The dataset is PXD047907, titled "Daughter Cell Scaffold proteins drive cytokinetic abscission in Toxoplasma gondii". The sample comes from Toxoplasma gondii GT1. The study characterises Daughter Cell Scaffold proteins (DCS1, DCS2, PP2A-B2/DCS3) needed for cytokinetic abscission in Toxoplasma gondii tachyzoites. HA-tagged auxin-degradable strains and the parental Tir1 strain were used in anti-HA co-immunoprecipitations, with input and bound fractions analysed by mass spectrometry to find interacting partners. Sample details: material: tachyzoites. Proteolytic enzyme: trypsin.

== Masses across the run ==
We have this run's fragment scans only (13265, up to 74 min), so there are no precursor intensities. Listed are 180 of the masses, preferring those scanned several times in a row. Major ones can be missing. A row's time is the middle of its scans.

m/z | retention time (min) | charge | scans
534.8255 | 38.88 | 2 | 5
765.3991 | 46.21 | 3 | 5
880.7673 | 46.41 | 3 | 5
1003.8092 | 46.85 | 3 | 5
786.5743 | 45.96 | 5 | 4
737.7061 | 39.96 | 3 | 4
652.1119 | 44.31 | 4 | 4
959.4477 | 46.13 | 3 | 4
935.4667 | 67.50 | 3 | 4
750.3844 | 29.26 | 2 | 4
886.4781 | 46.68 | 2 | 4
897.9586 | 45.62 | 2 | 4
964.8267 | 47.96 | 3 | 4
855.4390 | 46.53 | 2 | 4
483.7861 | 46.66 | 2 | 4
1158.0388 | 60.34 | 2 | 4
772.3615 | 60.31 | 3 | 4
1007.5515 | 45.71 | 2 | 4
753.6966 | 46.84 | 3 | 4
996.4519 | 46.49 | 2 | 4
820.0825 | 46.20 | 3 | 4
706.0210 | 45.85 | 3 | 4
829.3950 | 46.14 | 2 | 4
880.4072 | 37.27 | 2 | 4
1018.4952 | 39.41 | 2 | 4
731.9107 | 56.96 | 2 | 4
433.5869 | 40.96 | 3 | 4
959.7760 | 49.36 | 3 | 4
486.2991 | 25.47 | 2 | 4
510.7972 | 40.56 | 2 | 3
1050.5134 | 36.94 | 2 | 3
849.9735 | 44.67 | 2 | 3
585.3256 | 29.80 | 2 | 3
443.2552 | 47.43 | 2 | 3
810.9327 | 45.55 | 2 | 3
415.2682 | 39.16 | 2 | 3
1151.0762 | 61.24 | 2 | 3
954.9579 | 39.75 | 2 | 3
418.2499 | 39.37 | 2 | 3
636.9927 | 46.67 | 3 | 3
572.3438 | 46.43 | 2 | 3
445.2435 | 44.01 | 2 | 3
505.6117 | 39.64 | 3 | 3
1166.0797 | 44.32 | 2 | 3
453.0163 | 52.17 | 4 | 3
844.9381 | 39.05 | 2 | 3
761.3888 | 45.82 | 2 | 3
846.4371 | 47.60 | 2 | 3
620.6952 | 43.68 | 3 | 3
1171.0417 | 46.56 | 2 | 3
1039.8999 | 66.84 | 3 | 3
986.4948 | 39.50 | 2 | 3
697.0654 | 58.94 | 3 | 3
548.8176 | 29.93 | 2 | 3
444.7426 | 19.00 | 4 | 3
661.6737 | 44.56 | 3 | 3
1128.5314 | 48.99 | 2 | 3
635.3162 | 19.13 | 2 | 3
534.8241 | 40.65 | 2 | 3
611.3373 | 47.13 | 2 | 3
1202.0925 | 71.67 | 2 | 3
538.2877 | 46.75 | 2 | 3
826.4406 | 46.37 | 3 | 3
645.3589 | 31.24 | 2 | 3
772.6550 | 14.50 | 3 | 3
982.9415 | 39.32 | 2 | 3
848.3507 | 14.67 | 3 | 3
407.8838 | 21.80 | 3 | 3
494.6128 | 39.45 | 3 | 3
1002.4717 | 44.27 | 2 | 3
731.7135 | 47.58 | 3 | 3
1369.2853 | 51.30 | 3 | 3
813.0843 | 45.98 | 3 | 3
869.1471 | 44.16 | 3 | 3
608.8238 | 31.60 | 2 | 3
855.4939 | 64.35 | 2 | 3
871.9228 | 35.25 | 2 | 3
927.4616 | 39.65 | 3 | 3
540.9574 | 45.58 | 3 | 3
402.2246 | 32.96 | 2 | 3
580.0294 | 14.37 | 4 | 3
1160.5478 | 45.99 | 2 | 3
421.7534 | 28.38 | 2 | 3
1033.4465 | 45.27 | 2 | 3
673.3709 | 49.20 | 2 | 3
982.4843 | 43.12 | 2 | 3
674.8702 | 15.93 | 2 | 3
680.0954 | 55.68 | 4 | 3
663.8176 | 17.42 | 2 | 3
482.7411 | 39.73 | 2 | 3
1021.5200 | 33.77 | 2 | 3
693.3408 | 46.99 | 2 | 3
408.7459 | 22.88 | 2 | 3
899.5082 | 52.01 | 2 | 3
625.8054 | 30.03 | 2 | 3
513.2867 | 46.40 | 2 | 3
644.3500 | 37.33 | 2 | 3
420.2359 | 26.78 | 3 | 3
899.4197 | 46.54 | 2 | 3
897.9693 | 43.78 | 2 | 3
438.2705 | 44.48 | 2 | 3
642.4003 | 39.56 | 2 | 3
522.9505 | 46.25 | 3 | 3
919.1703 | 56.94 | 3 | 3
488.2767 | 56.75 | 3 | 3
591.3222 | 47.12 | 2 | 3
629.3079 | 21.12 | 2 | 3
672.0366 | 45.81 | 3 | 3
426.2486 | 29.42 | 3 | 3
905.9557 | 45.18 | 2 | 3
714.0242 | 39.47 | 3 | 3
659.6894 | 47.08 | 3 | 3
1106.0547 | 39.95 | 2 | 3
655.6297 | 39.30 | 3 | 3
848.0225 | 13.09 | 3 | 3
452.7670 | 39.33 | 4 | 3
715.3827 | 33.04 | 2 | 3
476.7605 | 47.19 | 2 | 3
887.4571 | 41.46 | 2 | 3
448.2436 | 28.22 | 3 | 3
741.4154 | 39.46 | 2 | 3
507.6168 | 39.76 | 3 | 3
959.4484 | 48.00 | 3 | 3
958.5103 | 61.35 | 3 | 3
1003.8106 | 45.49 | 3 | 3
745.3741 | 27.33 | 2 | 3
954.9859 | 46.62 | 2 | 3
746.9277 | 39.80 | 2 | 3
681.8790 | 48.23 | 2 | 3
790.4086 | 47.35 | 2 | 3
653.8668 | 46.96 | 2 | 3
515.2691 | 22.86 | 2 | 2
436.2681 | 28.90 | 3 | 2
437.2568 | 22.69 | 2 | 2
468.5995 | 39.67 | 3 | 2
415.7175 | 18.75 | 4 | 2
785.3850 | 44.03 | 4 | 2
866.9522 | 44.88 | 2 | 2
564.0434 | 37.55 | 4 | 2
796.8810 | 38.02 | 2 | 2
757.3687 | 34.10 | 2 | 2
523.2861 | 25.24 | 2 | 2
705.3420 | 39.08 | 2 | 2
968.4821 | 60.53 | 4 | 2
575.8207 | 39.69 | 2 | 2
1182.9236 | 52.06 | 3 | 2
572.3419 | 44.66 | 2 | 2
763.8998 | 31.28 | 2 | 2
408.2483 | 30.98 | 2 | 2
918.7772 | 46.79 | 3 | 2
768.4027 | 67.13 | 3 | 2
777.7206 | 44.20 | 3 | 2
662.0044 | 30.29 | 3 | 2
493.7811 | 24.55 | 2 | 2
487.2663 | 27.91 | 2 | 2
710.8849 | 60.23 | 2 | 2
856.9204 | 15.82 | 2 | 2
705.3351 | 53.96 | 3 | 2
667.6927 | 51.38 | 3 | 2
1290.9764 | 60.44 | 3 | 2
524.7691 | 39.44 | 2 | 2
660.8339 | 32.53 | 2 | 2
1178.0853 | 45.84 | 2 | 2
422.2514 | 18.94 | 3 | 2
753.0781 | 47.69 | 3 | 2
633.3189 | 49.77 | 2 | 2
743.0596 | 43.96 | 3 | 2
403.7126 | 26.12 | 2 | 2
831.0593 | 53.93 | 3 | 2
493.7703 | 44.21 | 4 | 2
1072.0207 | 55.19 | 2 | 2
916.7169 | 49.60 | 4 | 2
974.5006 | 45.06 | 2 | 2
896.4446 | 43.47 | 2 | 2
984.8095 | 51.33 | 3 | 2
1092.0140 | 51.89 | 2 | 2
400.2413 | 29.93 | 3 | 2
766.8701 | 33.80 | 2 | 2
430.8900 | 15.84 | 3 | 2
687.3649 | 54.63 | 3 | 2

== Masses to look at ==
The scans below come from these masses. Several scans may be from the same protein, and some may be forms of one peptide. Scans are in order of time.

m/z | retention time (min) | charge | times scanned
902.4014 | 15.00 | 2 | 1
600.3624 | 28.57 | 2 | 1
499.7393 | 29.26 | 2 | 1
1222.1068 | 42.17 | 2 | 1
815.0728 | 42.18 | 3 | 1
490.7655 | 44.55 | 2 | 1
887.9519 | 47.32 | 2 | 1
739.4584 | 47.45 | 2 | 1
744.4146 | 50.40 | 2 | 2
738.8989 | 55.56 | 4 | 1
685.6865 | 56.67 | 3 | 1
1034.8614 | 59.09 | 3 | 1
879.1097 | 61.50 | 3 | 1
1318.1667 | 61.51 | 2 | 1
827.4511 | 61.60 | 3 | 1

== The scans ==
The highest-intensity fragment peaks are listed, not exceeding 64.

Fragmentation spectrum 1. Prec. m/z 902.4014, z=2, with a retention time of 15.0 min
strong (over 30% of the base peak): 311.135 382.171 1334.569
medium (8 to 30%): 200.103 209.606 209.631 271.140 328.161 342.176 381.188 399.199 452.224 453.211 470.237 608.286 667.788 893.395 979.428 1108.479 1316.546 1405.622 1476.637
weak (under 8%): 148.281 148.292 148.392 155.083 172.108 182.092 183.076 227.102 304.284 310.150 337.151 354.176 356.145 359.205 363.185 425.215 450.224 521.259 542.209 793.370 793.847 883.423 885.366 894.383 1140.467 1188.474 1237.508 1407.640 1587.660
Sequence: QAQAAPEEGENASASSEK (99%)
Fragment ions:
  172.108 a2
  182.092 b2-H2O
  183.076 b2-NH3
  200.103 b2
  227.102 internal PE
  271.140 internal AQA
  310.150 b3-H2O
  311.135 b3-NH3
  328.161 b3
  342.176 internal AQAA
  356.145 internal PEE
  363.185 y3
  381.188 b4-H2O
  382.171 b4-NH3
  399.199 b4
  450.224 y4
  452.224 b5-H2O
  453.211 b5-NH3
  470.237 b5
  521.259 y5
  542.209 internal PEEGE
  608.286 y6
  667.788 y13++
  793.370 y8
  793.847 y16-H2O++
  893.395 precursor-H2O++
  979.428 y10
  1108.479 y11
  1237.508 y12
  1316.546 y13-H2O
  1334.569 y13
  1405.622 y14
  1476.637 y15
  1587.660 y16-NH3

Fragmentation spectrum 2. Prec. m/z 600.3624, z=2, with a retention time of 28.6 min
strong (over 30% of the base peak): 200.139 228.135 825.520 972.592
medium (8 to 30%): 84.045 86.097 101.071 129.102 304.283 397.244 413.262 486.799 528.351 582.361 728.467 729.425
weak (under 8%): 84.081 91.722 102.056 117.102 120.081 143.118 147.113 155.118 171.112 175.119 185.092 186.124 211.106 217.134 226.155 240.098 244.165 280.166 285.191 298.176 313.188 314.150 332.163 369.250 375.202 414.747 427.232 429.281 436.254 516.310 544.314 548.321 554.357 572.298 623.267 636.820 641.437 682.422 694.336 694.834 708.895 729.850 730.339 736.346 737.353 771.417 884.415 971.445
Sequence: unknown

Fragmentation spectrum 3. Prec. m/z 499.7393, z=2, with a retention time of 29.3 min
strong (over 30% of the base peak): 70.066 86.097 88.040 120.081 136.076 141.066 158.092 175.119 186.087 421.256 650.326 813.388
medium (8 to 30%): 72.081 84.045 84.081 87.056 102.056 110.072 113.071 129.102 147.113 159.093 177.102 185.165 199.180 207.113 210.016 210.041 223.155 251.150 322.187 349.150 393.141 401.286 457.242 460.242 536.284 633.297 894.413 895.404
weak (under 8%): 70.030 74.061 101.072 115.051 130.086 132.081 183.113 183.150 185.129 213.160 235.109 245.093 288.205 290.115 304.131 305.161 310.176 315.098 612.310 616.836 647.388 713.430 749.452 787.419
Sequence: NAYNDVFR (99%)
Fragment ions:
  72.081 Imm-V
  87.056 a1
  88.040 Imm-D
  120.081 Imm-F
  136.076 Imm-Y
  158.092 a2
  175.119 y1
  186.087 b2
  207.113 internal AY-CO
  235.109 internal AY
  305.161 y2-NH3
  322.187 y2
  349.150 b3
  393.141 internal YND
  421.256 y3
  536.284 y4
  633.297 y5-NH3
  650.326 y5
  813.388 y6

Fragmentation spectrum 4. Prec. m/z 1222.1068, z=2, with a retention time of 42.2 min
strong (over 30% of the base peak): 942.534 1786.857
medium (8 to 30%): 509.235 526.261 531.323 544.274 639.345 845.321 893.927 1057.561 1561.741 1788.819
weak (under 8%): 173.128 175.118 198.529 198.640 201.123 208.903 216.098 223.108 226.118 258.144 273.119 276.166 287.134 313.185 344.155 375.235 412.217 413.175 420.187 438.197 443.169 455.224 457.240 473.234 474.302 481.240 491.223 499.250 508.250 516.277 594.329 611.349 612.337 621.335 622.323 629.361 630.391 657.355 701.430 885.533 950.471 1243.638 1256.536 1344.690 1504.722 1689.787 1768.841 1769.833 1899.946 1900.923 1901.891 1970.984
Sequence: SLGSQALPQGC(cam)TWDGPSAVGVVTR (99%)
Fragment ions:
  173.128 a2
  175.118 y1
  201.123 b2
  216.098 internal SQ
  226.118 internal PQ
  258.144 b3
  273.119 internal GSQ
  276.166 y2
  287.134 internal SQA
  313.185 internal QAL
  344.155 internal GSQA
  375.235 y3
  412.217 internal PSAVG
  443.169 internal PQGC(cam)
  455.224 b5-H2O
  473.234 b5
  474.302 y4
  516.277 a6
  526.261 b6-H2O
  531.323 y5
  544.274 b6
  622.323 y12++
  629.361 a7
  630.391 y6
  639.345 b7-H2O
  657.355 b7
  701.430 y7
  893.927 y17++
  942.534 y10
  950.471 y18++
  1057.561 y11
  1243.638 y12
  1344.690 y13
  1504.722 y14
  1561.741 y15
  1689.787 y16
  1768.841 y17-H2O
  1769.833 y17-NH3
  1786.857 y17
  1899.946 y18
  1970.984 y19

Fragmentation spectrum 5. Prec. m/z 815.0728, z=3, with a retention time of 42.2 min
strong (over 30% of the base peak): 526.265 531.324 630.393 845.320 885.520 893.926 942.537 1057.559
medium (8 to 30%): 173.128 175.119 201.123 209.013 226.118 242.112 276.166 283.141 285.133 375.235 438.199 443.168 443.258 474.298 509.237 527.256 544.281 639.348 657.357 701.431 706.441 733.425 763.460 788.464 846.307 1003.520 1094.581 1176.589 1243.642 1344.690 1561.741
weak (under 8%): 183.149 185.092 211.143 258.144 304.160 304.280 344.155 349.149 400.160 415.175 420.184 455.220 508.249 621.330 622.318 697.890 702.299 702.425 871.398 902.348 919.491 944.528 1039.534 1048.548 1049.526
The same neutral mass as scan 4, at another charge and at about the same time. Recurring here: scan 4's y7, y10, y11, y12, y12++, y13, y15 and y17++.
Sequence: SLGSQALPQGC(cam)TWDGPSAVGVVTR (99%)
Fragment ions:
  173.128 a2
  175.119 y1
  183.149 internal LP-CO
  185.092 internal PS
  201.123 b2
  211.143 internal LP
  226.118 internal PQ
  242.112 internal GPS
  258.144 b3
  276.166 y2
  283.141 internal PQG
  344.155 internal GSQA
  375.235 y3
  443.168 internal PQGC(cam)
  443.258 y9++
  455.220 b5-H2O
  474.298 y4
  526.265 b6-H2O
  531.324 y5
  544.281 b6
  622.318 y12++
  630.393 y6
  639.348 b7-H2O
  657.357 b7
  701.431 y7
  788.464 y8
  885.520 y9
  893.926 y17++
  942.537 y10
  1039.534 y11-H2O
  1057.559 y11
  1243.642 y12
  1344.690 y13
  1561.741 y15

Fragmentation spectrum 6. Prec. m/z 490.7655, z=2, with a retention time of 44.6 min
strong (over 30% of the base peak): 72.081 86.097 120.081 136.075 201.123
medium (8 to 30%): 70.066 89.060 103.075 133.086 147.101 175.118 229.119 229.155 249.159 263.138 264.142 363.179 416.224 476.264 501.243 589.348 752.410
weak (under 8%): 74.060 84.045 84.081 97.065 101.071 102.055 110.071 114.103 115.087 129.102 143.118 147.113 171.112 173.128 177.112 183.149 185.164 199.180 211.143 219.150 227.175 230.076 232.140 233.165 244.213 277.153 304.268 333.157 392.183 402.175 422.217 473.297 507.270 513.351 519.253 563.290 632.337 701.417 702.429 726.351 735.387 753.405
Sequence: DLYLLMGR (99%)
Fragment ions:
  86.097 Imm-L/I
  136.075 Imm-Y
  175.118 y1
  199.180 internal LL-CO
  201.123 a2
  227.175 internal LL
  229.119 b2
  232.140 y2
  249.159 internal LY-CO
  277.153 internal LY
  363.179 y3
  392.183 b3
  476.264 y4
  589.348 y5
  735.387 y6-NH3
  752.410 y6

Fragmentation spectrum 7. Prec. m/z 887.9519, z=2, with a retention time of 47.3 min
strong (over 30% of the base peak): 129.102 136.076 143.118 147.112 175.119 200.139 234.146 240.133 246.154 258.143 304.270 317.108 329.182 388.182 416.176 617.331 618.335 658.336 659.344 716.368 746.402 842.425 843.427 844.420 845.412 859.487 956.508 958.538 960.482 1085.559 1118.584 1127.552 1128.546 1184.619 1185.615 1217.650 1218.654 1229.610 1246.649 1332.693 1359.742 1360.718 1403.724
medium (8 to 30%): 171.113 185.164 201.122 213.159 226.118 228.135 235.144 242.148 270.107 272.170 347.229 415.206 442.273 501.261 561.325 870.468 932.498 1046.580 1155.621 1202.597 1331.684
Sequence: GGSDVLQC(cam)VLGQDVLSK (99%)
Fragment ions:
  129.102 y1-H2O
  147.112 y1
  234.146 y2
  317.108 b4
  347.229 y3
  388.182 a5
  416.176 b5
  561.325 y5
  746.402 y7
  859.487 y8
  1118.584 y10
  1229.610 y11-NH3
  1246.649 y11
  1359.742 y12

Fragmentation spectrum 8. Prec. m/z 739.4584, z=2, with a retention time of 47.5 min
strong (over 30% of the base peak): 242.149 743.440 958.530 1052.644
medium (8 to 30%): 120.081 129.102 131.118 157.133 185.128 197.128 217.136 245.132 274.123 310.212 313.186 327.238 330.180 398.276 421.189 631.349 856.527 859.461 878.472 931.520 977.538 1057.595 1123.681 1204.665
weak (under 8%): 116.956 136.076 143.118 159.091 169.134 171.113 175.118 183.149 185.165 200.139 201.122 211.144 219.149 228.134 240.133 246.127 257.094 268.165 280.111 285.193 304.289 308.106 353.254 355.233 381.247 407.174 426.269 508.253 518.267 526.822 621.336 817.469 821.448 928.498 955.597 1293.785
Sequence: AIGLAPVIPLSASLR (99%)
Fragment ions:
  157.133 a2
  175.118 y1
  185.128 b2
  242.149 b3
  268.165 internal APV
  310.212 internal PVI
  327.238 a4
  355.233 b4
  381.247 internal LAPV
  398.276 a5
  426.269 b5
  526.822 y10++
  743.440 y7
  856.527 y8
  955.597 y9
  1052.644 y10
  1123.681 y11
  1293.785 y13
Probable co-eluting peptide: LC(cam)FVVDIINQTR [z=2] - b2 274.123, b3 421.189, y4 518.267, y5 631.349, y7 859.461, y8 958.530, y9 1057.595, y10 1204.665

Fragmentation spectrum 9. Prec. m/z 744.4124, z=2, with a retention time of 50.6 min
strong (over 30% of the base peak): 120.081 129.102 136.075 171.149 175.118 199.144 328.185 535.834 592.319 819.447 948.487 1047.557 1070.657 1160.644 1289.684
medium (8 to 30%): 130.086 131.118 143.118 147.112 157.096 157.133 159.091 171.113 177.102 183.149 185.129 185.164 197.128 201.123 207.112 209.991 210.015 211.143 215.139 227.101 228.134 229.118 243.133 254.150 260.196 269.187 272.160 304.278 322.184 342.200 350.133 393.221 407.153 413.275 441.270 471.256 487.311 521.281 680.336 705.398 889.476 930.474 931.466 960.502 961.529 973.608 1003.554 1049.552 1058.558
Sequence: VVELVENLAQAFR (99%)
Fragment ions:
  120.081 Imm-F
  171.149 a2
  175.118 y1
  199.144 b2
  201.123 internal VE-CO
  215.139 internal EL-CO
  228.134 internal NL
  229.118 internal VE
  243.133 internal EL
  322.184 y2
  328.185 b3
  342.200 internal VEL
  393.221 y3
  413.275 a4
  441.270 b4
  521.281 y4
  592.319 y5
  705.398 y6
  819.447 y7
  930.474 y8-H2O
  931.466 y8-NH3
  948.487 y8
  1047.557 y9
  1160.644 y10
  1289.684 y11
Probable co-eluting peptide: LASFPPYLIVQLK [z=2] - y1 147.112, b2 185.129, y2 260.196, b3 272.160, b8 889.476, y8 973.608, y9 1070.657

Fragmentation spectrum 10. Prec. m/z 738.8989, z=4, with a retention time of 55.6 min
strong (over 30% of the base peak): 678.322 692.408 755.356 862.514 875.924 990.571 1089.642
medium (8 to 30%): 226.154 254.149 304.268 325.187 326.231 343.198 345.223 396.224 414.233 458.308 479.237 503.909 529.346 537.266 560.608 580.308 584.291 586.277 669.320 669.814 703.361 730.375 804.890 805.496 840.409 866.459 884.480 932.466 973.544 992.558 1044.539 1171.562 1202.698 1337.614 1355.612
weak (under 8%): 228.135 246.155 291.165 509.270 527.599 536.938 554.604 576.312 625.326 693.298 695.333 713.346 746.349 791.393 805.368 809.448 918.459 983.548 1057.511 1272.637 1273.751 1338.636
Sequence: GGHGAVPHETIDPSPGVAAIVQGLYAIVAR (99%)
Fragment ions:
  228.135 internal VQ
  246.155 y2
  254.149 internal PGV
  325.187 internal GAVP
  345.223 y3
  396.224 internal PGVAA
  458.308 y4
  479.237 b6
  503.909 b16+++
  509.270 internal PSPGVA
  529.346 y5
  560.608 b18+++
  584.291 b19+++
  586.277 b12++
  669.320 b14-H2O++
  678.322 b14++
  692.408 y6
  695.333 b8-H2O
  713.346 b8
  746.349 b16-H2O++
  755.356 b16++
  804.890 b17++
  805.496 y7
  840.409 b18++
  862.514 y8
  875.924 b19++
  932.466 b20++
  973.544 y9-NH3
  990.571 y9
  1089.642 y10
  1171.562 b12
  1273.751 y12
  1337.614 b14-H2O

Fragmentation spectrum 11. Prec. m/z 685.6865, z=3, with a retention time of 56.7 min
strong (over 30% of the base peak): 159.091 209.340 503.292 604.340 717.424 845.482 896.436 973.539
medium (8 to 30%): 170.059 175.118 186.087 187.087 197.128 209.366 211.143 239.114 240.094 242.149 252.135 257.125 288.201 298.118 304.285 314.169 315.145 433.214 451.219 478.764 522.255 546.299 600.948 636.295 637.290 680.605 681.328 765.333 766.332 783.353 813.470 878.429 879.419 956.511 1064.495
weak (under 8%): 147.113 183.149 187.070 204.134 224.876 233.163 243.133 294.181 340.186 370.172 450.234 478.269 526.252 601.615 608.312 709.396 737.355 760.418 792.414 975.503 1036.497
Sequence: QPIEADELWQQITSQLR (99%)
Fragment ions:
  159.091 Imm-W
  175.118 y1
  183.149 internal PI-CO
  187.070 internal AD
  211.143 internal PI
  242.149 internal QI
  243.133 internal IE
  257.125 internal QQ
  288.201 y2
  314.169 internal IEA
  315.145 internal WQ
  340.186 internal PIE
  450.234 b4-H2O
  451.219 b4-NH3
  478.269 y8-H2O++
  478.764 y8-NH3++
  503.292 y4
  522.255 b5-NH3
  526.252 internal PIEAD
  604.340 y5
  636.295 b6-H2O
  717.424 y6
  765.333 b7-H2O
  766.332 b7-NH3
  783.353 b7
  845.482 y7
  878.429 b8-H2O
  896.436 b8
  956.511 y8-NH3
  973.539 y8
  1064.495 b9-H2O

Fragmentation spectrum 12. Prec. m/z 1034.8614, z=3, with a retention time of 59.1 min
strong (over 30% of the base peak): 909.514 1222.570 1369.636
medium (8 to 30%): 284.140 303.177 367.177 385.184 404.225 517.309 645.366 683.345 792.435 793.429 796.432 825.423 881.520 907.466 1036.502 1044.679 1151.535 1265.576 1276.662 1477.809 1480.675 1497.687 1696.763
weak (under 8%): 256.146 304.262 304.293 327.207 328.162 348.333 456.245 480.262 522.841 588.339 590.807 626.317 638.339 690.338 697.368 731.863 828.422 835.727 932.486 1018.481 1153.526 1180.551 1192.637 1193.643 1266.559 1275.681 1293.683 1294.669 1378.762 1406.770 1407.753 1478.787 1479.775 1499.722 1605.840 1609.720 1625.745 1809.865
Sequence: GLRPSGDLIPWTLAQQFADEDFGALTGAR (99%)
Fragment ions:
  256.146 internal PW-CO
  284.140 internal PW
  303.177 y3
  327.207 b3
  328.162 internal AQQ
  367.177 internal PWT-H2O
  385.184 internal PWT
  404.225 y4
  517.309 y5
  588.339 y6
  638.339 b12-H2O++
  645.366 y7
  683.345 b7
  697.368 internal PWTLAQ
  792.435 y8
  796.432 b8
  881.520 a9
  907.466 y9
  909.514 b9
  932.486 b17-NH3++
  1018.481 y10-H2O
  1036.502 y10
  1151.535 y11
  1192.637 b11
  1193.643 b11 isotope
  1222.570 y12
  1275.681 b12-H2O
  1276.662 b12-NH3
  1293.683 b12
  1369.636 y13
  1406.770 b13
  1477.809 b14
  1480.675 y14-NH3
  1497.687 y14
  1625.745 y15
  1696.763 y16
  1809.865 y17

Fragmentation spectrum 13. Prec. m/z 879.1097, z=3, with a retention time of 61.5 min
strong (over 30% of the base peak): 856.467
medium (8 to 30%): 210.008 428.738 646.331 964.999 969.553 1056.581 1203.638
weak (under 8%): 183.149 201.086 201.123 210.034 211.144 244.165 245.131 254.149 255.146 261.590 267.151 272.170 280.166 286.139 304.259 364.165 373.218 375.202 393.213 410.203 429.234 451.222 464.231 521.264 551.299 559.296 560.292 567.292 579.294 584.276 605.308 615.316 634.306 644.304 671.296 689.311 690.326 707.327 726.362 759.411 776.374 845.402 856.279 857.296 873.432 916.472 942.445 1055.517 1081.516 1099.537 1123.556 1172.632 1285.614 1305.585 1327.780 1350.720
Sequence: ASLSSSSSPPPTWFFSLPLSWTPR (99%)
Fragment ions:
  183.149 internal LP-CO
  201.123 internal SL
  211.144 internal LP
  244.165 a3
  254.149 b3-H2O
  255.146 y2-NH3
  272.170 y2
  373.218 y3
  393.213 internal PPPT
  428.738 y7++
  559.296 y4
  579.294 internal PPPTW
  646.331 y5
  689.311 b8-H2O
  707.327 b8
  726.362 internal PPPTWF
  759.411 y6
  776.374 internal PPTWFF
  856.467 y7
  873.432 precursor-NH3+++
  916.472 y15++
  964.999 y16++
  969.553 y8
  1056.581 y9
  1081.516 b12-H2O
  1099.537 b12
  1203.638 y10
  1285.614 b13
  1350.720 y11

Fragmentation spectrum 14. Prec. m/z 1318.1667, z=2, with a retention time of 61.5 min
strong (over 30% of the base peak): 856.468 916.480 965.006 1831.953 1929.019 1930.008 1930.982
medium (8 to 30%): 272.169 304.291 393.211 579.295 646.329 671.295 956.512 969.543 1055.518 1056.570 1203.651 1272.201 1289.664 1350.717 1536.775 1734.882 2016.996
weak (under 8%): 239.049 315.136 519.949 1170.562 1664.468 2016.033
Same neutral mass as scan 13, in a different charge state and at about the same time. The peaks in common include that scan's y5, y7, y8, y9, y10, y11, y15++ and y16++.
Sequence: ASLSSSSSPPPTWFFSLPLSWTPR (99%)
Fragment ions:
  272.169 y2
  393.211 internal PPPT
  579.295 internal PPPTW
  646.329 y5
  856.468 y7
  916.480 y15++
  965.006 y16++
  969.543 y8
  1056.570 y9
  1203.651 y10
  1350.717 y11
  1536.775 y12
  1734.882 y14
  1831.953 y15
  1929.019 y16
  1930.008 y16 isotope
  2016.033 y17

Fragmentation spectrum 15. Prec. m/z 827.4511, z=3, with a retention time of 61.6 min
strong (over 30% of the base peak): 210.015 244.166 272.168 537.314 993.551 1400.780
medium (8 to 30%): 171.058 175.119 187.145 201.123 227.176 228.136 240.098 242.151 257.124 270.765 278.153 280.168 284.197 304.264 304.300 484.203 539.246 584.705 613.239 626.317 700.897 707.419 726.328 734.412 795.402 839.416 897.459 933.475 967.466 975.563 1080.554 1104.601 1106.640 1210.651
Sequence: VAIAPEGAEELPSLQQLETLLMK (90%)
Fragment ions:
  278.153 y2
  284.197 b3
  484.203 internal PEGAE
  700.897 y12++
  734.412 y6
  967.466 b10
  975.563 y8
  1080.554 b11
  1400.780 y12

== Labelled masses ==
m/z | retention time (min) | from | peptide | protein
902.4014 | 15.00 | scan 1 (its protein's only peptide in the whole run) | QAQAAPEEGENASASSEK | Rhoptry neck protein RON9 (S7W0X1) (rests on one peptide)
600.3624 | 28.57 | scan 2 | unlabelled | -
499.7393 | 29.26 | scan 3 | NAYNDVFR | Uncharacterized protein (S7UNI0)
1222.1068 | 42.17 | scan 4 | SLGSQALPQGC(cam)TWDGPSAVGVVTR | Uncharacterized protein (S7UNI0)
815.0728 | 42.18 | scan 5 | SLGSQALPQGC(cam)TWDGPSAVGVVTR | Uncharacterized protein (S7UNI0)
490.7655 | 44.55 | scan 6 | DLYLLMGR | Tetratricopeptide repeat-containing protein (S7V1Z6)
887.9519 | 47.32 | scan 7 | GGSDVLQC(cam)VLGQDVLSK | Diphthamide biosynthesis protein 2 (S7V1R7)
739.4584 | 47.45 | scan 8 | AIGLAPVIPLSASLR | Diphthamide biosynthesis protein 2 (S7V1R7)
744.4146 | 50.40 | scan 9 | VVELVENLAQAFR | Peptidase M20D, amidohydrolase (S7UP86)
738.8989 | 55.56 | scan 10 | GGHGAVPHETIDPSPGVAAIVQGLYAIVAR | Peptidase M20D, amidohydrolase (S7UP86)
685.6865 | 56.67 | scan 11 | QPIEADELWQQITSQLR | Diphthamide biosynthesis protein 2 (S7V1R7)
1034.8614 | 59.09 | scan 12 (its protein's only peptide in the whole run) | GLRPSGDLIPWTLAQQFADEDFGALTGAR | RNA cytidine acetyltransferase (S7V1W2) (rests on one peptide)
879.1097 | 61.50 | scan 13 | ASLSSSSSPPPTWFFSLPLSWTPR | Diphthamide biosynthesis protein 2 (S7V1R7)
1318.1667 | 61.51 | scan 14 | ASLSSSSSPPPTWFFSLPLSWTPR | Diphthamide biosynthesis protein 2 (S7V1R7)
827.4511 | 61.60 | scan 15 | VAIAPEGAEELPSLQQLETLLMK | Tetratricopeptide repeat-containing protein (S7V1Z6)

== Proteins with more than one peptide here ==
- Scans 3, 4 and 5: 2 peptides of Uncharacterized protein (TGGT1_283540, S7UNI0). These scans cover residues 86-93 and 297-320 of its 376 residues.
- Scans 6 and 15: 2 peptides of Tetratricopeptide repeat-containing protein (TGGT1_255340, S7V1Z6). These scans cover residues 1163-1170 and 1285-1307 of its 1696 residues.
- Scans 7, 8, 11, 13 and 14: 4 peptides of Diphthamide biosynthesis protein 2 (TGGT1_219460, S7V1R7). These scans cover residues 667-690, 752-766, 1139-1155 and 1211-1227 of its 1283 residues.
- Scans 9 and 10: 2 peptides of Peptidase M20D, amidohydrolase (TGGT1_213520, S7UP86). These scans cover residues 291-320 and 371-383 of its 514 residues.